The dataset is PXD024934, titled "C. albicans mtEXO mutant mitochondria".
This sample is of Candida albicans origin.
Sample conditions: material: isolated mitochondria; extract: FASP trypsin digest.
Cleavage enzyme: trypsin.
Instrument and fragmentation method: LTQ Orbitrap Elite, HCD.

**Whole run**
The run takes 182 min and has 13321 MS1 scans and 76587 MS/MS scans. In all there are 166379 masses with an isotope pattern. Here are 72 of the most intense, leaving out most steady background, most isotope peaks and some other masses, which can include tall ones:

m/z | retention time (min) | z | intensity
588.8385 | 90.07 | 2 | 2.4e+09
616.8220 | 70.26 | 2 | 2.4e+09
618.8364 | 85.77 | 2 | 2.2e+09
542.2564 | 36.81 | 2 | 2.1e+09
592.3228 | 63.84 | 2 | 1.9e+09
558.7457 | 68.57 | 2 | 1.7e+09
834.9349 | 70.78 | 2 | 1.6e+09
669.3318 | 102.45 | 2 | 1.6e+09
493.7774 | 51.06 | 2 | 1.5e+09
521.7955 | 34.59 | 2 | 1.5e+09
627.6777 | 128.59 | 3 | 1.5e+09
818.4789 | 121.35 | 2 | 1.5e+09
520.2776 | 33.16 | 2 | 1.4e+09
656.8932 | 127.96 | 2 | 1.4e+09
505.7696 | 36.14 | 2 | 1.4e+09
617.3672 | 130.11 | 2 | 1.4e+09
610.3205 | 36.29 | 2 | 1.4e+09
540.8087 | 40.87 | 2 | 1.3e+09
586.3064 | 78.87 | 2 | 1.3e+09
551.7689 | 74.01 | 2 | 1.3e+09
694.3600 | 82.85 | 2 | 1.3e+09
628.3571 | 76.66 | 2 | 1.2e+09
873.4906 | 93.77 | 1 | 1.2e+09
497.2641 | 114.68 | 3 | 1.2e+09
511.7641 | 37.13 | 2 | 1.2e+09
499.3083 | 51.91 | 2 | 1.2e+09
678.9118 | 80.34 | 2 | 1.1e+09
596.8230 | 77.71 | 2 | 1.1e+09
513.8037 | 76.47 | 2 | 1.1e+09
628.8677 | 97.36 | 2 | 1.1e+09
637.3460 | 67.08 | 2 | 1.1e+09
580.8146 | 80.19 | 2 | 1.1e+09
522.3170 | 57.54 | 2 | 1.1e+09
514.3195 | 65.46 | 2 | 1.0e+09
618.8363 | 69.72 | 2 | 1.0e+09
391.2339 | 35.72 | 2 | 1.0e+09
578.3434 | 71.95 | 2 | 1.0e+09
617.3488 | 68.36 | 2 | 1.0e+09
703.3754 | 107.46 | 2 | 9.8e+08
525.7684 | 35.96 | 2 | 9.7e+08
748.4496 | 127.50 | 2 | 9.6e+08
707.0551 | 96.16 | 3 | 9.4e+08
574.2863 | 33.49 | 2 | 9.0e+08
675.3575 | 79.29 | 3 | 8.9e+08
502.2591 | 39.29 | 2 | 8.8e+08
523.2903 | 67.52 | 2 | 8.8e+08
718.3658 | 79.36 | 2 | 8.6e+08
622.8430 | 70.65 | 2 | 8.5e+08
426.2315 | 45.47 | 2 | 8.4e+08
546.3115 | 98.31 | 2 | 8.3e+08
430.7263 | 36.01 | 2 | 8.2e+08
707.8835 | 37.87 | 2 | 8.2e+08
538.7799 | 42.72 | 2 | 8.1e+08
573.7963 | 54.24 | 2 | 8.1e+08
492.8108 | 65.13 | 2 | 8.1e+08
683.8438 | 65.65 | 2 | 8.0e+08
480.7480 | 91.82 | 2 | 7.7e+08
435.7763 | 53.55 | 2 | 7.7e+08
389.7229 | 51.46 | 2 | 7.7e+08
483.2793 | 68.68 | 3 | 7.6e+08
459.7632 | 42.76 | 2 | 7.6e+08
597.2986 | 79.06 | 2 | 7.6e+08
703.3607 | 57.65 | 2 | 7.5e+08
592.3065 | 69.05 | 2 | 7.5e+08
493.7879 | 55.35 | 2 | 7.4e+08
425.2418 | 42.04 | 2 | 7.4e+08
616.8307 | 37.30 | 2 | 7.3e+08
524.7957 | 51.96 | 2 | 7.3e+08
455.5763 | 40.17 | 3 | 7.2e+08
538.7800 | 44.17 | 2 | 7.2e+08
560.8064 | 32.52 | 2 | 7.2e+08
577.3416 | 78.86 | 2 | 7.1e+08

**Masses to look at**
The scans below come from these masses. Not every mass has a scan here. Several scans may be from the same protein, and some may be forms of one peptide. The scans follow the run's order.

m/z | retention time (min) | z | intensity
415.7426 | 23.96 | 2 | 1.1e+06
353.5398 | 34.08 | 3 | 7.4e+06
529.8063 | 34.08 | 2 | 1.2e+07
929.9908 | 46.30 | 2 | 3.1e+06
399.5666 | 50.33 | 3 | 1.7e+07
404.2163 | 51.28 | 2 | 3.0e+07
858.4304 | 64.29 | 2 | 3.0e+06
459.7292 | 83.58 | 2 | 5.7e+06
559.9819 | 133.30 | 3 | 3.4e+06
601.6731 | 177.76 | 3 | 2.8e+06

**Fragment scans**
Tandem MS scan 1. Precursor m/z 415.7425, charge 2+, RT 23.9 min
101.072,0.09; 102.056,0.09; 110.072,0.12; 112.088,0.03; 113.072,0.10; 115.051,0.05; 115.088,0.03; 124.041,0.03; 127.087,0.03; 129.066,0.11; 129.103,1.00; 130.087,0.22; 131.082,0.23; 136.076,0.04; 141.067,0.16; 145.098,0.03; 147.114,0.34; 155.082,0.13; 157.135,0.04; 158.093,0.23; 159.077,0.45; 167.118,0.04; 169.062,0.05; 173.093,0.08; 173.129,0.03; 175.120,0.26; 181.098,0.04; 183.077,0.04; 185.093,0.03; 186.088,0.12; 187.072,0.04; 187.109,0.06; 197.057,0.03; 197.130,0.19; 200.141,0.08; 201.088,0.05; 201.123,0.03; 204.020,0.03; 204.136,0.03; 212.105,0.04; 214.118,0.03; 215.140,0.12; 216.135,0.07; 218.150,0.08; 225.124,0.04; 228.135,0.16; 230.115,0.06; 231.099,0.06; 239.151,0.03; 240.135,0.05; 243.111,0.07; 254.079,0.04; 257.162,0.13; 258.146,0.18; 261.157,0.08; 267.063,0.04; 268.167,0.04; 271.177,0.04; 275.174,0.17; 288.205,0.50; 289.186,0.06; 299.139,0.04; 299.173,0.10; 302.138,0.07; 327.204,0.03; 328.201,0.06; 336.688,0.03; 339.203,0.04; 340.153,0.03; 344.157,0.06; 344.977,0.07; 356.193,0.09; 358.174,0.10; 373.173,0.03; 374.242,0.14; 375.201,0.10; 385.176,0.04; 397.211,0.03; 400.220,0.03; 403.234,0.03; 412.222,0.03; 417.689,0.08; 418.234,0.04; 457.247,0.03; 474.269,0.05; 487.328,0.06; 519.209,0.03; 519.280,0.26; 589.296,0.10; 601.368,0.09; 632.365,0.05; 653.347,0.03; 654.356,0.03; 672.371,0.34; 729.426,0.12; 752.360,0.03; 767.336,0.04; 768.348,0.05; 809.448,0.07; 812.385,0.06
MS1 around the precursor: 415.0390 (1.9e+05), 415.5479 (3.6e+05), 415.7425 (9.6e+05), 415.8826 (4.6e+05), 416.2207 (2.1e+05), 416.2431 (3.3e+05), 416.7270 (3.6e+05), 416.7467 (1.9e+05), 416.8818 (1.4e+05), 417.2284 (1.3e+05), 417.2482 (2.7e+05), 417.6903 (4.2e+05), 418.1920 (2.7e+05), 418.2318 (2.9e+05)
Peptide call: TGANIVQK
Confidence: firm, 99%
Alternative assignments: none found
Fragment annotation: 101.072 -> Imm-Q, 129.103 -> y1-H2O, 130.087 -> y1-NH3, 131.082 -> a2, 141.067 -> b2-H2O, 147.114 -> y1, 159.077 -> b2, 212.105 -> b3-H2O, 230.115 -> b3, 243.111 -> internal-GAN, 257.162 -> y2-H2O, 258.146 -> y2-NH3, 275.174 -> y2, 299.173 -> internal-ANI, 327.204 -> internal-NIV, 344.157 -> b4, 356.193 -> internal-GANI, 374.242 -> y3, 457.247 -> b5, 487.328 -> y4, 601.368 -> y5, 729.426 -> y7

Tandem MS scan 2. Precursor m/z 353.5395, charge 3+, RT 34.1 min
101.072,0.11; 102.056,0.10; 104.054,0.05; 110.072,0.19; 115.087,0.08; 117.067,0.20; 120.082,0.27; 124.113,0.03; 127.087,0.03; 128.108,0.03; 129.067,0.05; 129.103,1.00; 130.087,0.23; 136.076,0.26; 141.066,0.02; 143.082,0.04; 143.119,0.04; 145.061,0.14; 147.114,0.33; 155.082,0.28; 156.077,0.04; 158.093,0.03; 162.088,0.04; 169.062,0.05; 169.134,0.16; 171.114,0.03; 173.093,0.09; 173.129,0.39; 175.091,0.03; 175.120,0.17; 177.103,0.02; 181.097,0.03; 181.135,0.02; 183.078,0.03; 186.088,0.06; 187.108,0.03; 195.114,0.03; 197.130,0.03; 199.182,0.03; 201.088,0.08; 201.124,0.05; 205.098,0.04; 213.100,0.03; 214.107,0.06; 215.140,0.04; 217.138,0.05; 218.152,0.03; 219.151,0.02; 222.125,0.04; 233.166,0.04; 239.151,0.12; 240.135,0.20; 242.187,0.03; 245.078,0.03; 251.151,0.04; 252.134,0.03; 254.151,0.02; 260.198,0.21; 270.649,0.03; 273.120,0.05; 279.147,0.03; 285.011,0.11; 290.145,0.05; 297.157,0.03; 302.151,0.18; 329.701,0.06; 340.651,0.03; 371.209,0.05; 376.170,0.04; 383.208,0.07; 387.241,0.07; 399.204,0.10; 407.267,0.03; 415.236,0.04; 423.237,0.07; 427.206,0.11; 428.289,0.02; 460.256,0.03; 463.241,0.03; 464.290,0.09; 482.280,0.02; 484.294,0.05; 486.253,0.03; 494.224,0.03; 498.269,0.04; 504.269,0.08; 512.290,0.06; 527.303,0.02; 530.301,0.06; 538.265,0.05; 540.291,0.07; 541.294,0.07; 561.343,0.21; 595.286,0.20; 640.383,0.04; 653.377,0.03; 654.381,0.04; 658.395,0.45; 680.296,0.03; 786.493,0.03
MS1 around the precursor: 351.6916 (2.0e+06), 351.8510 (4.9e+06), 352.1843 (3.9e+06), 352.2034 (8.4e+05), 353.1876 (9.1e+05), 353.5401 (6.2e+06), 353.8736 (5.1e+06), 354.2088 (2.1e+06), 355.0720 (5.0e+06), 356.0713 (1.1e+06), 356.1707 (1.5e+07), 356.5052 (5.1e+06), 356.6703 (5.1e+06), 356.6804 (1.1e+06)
Peptide call: SGQKPPGFIK
Confidence: firm, 99%
Alternative assignments: none found
Fragment annotation: 101.072 -> Imm-Q, 117.067 -> a2, 120.082 -> Imm-F, 129.103 -> y1-H2O, 130.087 -> y1-NH3, 145.061 -> b2, 147.114 -> y1, 242.187 -> y2-H2O, 252.134 -> internal-PPG, 260.198 -> y2, 273.120 -> b3, 302.151 -> internal-PGF, 329.701 -> y6++, 383.208 -> b4-H2O, 399.204 -> internal-PPGF, 407.267 -> y3, 415.236 -> internal-PGFI, 464.290 -> y4, 498.269 -> b5, 512.290 -> internal-PPGFI, 561.343 -> y5, 658.395 -> y6, 786.493 -> y7

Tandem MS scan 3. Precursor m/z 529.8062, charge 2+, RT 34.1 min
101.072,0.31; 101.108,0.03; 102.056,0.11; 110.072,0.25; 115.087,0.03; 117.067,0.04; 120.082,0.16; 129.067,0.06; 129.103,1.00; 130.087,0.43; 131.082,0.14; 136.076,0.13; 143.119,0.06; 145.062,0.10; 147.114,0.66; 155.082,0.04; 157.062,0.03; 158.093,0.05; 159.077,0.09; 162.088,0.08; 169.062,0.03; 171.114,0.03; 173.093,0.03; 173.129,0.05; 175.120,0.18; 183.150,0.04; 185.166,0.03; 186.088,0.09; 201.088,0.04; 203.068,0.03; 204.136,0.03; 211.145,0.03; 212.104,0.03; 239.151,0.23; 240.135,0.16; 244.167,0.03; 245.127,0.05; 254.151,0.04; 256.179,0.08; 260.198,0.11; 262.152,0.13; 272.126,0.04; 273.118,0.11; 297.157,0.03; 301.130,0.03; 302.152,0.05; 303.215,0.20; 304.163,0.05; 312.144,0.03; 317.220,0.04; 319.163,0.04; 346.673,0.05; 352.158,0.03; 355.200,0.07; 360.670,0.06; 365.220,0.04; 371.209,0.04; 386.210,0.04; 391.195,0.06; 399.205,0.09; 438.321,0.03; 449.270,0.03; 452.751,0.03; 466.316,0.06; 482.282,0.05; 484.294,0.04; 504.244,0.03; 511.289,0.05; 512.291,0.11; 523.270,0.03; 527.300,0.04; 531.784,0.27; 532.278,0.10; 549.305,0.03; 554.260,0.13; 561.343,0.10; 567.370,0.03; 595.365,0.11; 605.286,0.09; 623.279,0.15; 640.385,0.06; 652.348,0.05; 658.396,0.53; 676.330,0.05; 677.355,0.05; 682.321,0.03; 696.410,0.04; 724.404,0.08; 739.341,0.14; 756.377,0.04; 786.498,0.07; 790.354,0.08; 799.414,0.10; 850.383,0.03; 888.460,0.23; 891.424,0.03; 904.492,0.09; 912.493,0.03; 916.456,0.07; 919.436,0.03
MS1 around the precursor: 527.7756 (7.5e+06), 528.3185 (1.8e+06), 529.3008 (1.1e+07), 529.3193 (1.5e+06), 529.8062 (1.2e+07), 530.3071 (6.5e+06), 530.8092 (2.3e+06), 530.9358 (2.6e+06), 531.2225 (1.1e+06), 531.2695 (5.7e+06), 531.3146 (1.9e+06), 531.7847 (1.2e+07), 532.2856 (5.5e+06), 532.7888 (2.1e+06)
The same neutral mass as scan 2, at another charge and at about the same time. Shared peaks include scan 2's b2, b3, y1, y2, y5, y6 and y7.
Peptide call: SGQKPPGFIK
Confidence: firm, 99%
Alternative assignments: none found
Fragment annotation: 101.072 -> Imm-Q, 101.108 -> Imm-K, 117.067 -> a2, 120.082 -> Imm-F, 129.103 -> y1-H2O, 130.087 -> y1-NH3, 145.062 -> b2, 147.114 -> y1, 245.127 -> a3, 260.198 -> y2, 273.118 -> b3, 302.152 -> internal-PGF, 399.205 -> internal-PPGF, 449.270 -> y8-NH3++, 512.291 -> internal-PPGFI, 561.343 -> y5, 652.348 -> b7, 658.396 -> y6, 786.498 -> y7, 799.414 -> b8, 912.493 -> b9

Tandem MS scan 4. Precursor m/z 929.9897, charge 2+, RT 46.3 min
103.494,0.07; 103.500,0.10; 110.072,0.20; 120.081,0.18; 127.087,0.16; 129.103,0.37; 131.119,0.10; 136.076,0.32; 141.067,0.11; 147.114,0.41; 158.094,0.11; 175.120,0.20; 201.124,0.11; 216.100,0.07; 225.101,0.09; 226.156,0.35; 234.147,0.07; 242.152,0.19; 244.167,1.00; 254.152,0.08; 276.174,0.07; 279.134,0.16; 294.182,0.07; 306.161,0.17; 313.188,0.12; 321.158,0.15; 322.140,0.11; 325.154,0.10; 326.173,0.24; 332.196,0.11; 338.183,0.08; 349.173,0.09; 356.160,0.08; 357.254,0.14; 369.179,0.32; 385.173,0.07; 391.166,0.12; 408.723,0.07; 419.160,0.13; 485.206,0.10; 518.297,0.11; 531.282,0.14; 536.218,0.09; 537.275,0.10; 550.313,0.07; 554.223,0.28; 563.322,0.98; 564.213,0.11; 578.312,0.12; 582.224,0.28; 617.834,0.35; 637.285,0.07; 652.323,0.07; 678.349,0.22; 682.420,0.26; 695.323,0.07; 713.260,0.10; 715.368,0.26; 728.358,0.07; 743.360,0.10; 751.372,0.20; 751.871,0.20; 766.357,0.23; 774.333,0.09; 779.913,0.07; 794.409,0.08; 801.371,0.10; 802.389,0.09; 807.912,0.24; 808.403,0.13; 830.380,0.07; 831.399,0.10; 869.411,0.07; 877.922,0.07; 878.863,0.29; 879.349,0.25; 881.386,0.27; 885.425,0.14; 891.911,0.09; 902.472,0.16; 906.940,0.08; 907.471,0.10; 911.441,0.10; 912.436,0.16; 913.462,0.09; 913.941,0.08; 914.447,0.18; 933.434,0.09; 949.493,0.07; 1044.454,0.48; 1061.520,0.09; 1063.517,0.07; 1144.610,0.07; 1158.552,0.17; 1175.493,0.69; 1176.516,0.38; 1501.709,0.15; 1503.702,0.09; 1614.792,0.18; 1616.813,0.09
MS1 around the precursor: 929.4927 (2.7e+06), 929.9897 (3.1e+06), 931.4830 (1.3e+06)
Peptide call: LQAQHHSMKDPLDIPK as its M+1 isotope
Confidence: firm, 99%
Alternative assignments: none found
Fragment annotation: 110.072 -> Imm-H, 129.103 -> y1-H2O, 147.114 -> y1, 226.156 -> y2-H2O, 242.152 -> b2, 244.167 -> y2, 313.188 -> b3, 326.173 -> internal-DPL, 357.254 -> y3, 531.282 -> b9++, 550.313 -> a5, 578.312 -> b5, 682.420 -> y6, 715.368 -> b6, 751.372 -> b13++, 751.871 -> b13++ isotope, 802.389 -> b7, 807.912 -> b14++, 933.434 -> b8, 1061.520 -> b9, 1158.552 -> b10-H2O, 1501.709 -> b13, 1614.792 -> b14, 1616.813 -> y14

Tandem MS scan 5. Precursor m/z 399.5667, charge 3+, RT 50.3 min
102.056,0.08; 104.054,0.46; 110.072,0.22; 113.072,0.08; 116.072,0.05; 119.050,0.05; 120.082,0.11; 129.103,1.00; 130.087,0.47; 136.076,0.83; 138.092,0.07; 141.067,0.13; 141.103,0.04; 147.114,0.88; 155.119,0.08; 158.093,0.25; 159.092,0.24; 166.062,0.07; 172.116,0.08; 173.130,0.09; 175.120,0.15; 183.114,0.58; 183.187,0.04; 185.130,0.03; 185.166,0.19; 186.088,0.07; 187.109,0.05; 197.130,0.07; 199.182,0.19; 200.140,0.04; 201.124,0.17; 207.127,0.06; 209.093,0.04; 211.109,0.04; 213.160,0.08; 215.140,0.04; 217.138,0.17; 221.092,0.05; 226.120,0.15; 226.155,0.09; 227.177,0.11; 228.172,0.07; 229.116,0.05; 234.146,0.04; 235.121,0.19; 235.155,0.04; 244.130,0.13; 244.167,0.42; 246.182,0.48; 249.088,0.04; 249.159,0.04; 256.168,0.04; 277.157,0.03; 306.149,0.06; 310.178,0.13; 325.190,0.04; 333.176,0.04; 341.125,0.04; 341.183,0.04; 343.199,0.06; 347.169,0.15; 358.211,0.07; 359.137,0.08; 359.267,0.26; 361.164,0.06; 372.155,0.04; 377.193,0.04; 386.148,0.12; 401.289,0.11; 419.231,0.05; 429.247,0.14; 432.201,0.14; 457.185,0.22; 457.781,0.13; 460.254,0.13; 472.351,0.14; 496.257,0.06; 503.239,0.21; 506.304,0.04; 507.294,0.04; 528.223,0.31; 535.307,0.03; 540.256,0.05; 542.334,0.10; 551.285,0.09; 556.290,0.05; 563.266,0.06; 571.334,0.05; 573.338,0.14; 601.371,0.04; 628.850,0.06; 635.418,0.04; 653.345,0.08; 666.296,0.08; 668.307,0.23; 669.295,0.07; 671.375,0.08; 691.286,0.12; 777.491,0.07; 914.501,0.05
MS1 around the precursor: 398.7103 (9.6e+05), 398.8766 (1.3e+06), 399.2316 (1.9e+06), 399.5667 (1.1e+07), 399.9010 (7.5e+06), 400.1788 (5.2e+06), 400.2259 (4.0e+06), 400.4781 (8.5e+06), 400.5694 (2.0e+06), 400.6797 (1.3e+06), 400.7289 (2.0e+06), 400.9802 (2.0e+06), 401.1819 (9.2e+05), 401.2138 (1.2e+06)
Peptide call: NAPHAAYLIVK
Confidence: firm, 99%
Alternative assignments: none found
Fragment annotation: 110.072 -> Imm-H, 129.103 -> y1-H2O, 130.087 -> y1-NH3, 136.076 -> Imm-Y, 147.114 -> y1, 158.093 -> a2, 186.088 -> b2, 228.172 -> y2-H2O, 246.182 -> y2, 359.267 -> y3, 377.193 -> internal-APHA, 419.231 -> internal-AAYL, 457.781 -> y8++, 472.351 -> y4, 506.304 -> y9++, 540.256 -> internal-PHAAY, 635.418 -> y5, 653.345 -> internal-PHAAYL, 777.491 -> y7
Further peaks fit a co-eluting peptide: EVIDKVDKEIANPK, charge 4, m/z 400.23; its peaks: 244.167 -> y2, 358.211 -> y3, 429.247 -> y4, 542.334 -> y5, 671.375 -> y6, 914.501 -> y8

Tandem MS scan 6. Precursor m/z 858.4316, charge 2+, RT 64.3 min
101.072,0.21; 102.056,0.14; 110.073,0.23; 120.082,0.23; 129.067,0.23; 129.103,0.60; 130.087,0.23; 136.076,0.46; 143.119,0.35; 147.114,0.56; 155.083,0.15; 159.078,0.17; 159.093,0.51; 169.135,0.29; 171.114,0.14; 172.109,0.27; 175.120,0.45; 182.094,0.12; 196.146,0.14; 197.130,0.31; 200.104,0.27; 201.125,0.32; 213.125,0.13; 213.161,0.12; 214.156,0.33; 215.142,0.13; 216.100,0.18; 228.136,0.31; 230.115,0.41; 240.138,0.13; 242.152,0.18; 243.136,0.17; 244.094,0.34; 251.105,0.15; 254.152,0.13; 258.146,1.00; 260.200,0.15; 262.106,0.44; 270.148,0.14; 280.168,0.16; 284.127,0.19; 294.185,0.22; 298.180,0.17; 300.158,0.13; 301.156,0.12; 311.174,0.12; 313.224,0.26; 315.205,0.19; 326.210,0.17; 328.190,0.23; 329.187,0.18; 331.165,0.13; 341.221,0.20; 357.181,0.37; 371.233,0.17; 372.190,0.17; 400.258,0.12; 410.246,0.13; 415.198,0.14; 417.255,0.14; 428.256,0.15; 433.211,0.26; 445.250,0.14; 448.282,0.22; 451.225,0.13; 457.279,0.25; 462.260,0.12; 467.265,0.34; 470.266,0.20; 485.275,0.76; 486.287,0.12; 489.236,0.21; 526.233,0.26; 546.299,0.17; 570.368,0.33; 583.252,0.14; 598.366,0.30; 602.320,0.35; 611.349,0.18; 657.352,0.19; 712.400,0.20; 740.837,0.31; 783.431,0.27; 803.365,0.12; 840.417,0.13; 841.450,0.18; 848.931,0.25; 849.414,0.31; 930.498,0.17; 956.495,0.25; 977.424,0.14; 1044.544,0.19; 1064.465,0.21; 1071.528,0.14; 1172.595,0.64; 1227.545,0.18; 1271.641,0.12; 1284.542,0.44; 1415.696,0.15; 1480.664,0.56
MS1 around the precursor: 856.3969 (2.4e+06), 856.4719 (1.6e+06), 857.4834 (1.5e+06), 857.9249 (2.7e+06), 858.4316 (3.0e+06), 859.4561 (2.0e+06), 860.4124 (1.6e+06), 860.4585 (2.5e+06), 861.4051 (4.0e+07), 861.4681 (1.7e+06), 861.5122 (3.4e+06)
Peptide call: QATNQGANFATYSTIK as its M+1 isotope
Confidence: firm, 98%
Alternative assignments: none found
Fragment annotation: 101.072 -> a1, 120.082 -> Imm-F, 129.103 -> y1-H2O, 130.087 -> y1-NH3, 136.076 -> Imm-Y, 147.114 -> y1, 172.109 -> a2, 182.094 -> b2-H2O, 200.104 -> b2, 260.200 -> y2, 284.127 -> b3-NH3, 301.156 -> b3, 415.198 -> b4, 448.282 -> y4, 526.233 -> b5-NH3, 583.252 -> b6-NH3, 611.349 -> y5, 712.400 -> y6, 783.431 -> y7, 848.931 -> precursor-H2O++, 849.414 -> precursor-NH3++, 930.498 -> y8, 1044.544 -> y9, 1172.595 -> y11

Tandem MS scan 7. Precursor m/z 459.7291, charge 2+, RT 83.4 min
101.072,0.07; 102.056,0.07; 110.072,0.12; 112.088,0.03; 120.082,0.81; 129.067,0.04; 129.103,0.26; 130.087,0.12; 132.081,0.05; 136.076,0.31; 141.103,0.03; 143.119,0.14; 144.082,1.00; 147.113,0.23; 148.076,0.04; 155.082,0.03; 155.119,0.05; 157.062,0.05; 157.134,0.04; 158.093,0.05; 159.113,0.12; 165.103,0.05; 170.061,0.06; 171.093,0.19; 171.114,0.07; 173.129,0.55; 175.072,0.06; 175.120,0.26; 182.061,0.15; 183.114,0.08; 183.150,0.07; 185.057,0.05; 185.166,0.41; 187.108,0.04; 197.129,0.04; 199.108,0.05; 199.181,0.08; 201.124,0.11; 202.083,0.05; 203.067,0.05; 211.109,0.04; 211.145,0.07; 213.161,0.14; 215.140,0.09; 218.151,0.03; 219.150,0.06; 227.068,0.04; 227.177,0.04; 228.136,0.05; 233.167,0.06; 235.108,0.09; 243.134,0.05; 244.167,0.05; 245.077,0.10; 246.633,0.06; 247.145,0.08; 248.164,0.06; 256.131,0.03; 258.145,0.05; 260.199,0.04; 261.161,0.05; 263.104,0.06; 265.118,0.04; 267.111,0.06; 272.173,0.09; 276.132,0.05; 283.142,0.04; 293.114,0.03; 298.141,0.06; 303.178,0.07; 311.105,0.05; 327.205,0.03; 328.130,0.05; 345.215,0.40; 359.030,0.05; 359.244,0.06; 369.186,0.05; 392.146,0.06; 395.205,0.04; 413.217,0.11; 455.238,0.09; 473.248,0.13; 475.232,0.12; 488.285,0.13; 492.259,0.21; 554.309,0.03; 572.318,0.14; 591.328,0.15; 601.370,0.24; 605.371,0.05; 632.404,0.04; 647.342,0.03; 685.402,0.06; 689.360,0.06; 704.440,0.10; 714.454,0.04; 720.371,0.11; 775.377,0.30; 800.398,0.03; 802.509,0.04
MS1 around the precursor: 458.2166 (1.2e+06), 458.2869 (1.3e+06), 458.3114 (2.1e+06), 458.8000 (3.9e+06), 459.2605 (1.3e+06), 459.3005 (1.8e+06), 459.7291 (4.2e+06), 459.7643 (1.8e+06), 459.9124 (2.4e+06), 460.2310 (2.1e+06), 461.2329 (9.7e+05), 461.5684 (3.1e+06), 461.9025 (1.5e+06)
Peptide call: unidentified

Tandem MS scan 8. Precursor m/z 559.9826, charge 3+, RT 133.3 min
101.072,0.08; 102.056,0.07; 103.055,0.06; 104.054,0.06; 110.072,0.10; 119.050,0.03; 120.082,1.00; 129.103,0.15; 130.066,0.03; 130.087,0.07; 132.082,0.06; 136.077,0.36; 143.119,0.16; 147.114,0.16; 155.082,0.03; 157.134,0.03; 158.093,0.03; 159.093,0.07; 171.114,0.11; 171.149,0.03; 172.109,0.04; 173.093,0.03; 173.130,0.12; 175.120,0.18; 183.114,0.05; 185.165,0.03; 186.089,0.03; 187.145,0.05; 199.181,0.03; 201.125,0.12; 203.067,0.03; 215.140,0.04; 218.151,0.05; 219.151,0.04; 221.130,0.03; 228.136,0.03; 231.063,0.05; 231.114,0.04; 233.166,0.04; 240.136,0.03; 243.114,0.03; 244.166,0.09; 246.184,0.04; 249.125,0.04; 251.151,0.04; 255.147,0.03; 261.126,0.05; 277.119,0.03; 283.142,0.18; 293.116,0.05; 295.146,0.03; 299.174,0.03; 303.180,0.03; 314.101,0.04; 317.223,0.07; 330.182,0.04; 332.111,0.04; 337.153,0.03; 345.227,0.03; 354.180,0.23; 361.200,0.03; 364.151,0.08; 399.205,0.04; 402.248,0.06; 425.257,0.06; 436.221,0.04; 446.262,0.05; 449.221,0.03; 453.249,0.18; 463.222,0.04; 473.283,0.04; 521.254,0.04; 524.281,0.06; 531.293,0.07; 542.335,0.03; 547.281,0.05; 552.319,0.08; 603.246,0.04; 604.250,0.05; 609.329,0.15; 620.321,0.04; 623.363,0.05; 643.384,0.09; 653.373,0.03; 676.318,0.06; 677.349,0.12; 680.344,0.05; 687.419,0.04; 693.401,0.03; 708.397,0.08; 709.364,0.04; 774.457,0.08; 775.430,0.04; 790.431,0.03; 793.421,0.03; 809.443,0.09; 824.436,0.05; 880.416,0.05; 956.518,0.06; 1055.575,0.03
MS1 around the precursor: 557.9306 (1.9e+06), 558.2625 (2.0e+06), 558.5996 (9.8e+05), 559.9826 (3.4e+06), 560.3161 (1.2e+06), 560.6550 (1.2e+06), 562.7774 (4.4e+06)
Peptide call: VAPGQAVVFTVYEAVK
Confidence: firm, 99%
Alternative assignments: none found
Fragment annotation: 101.072 -> Imm-Q, 102.056 -> Imm-E, 120.082 -> Imm-F, 129.103 -> y1-H2O, 130.087 -> y1-NH3, 136.077 -> Imm-Y, 143.119 -> a2, 147.114 -> y1, 171.114 -> b2, 246.184 -> y2, 283.142 -> internal-PGQ, 299.174 -> internal-QAV, 317.223 -> y3, 354.180 -> internal-APGQ, 364.151 -> internal-YEA, 436.221 -> b5-NH3, 446.262 -> y4, 453.249 -> b5, 463.222 -> internal-VYEA, 524.281 -> b6, 552.319 -> internal-PGQAVV, 609.329 -> y5, 623.363 -> b7, 708.397 -> y6, 809.443 -> y7, 956.518 -> y8, 1055.575 -> y9

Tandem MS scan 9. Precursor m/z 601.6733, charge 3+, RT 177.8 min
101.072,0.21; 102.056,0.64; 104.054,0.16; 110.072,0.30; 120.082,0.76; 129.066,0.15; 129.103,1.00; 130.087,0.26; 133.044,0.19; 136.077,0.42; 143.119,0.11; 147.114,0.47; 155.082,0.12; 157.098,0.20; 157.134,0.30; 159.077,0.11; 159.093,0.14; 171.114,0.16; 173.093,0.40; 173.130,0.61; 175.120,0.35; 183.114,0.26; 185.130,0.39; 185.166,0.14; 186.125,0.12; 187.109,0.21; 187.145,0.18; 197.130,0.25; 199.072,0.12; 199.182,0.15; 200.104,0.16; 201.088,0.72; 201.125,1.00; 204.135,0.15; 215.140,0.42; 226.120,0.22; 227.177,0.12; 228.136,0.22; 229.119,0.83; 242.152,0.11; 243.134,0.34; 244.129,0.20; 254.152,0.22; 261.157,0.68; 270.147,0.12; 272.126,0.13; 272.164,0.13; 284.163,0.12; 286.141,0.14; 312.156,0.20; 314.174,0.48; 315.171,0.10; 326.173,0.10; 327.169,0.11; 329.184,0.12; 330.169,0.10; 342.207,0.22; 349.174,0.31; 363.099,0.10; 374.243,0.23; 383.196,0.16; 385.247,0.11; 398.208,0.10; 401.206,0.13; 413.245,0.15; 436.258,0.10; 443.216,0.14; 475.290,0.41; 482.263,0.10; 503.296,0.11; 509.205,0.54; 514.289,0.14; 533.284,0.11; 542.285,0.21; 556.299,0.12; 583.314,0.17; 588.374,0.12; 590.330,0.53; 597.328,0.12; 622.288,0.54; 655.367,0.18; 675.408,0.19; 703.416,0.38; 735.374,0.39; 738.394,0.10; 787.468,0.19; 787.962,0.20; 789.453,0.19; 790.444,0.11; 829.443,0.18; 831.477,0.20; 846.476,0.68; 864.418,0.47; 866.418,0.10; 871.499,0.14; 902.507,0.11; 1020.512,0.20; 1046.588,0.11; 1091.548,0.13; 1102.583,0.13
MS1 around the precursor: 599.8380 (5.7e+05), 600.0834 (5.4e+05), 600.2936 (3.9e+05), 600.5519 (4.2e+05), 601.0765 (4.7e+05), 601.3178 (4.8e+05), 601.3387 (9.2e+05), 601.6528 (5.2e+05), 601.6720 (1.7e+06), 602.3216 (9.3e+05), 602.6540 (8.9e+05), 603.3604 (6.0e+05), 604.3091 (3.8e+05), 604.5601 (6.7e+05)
Peptide call: none found

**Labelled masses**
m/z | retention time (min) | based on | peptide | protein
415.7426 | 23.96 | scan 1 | TGANIVQK | SFC1
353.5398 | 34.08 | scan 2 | SGQKPPGFIK | SFC1
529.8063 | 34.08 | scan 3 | SGQKPPGFIK | SFC1
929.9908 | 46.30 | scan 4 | LQAQHHSMKDPLDIPK as its M+1 isotope | SFC1
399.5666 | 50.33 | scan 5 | NAPHAAYLIVK | SFC1
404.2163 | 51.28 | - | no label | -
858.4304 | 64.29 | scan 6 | QATNQGANFATYSTIK as its M+1 isotope | SFC1
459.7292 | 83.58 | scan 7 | no label | -
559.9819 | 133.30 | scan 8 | VAPGQAVVFTVYEAVK | SFC1
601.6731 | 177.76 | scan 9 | no label | -

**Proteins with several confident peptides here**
- Scans 1, 2, 3, 4, 5, 6 and 8: 6 peptides of Mitochondrial thiamine pyrophosphate carrier 1 (SFC1, A0A1D8PNY6). These scans cover residues 44-61, 134-149, 152-162, 180-195 and 279-294 of its 303 residues.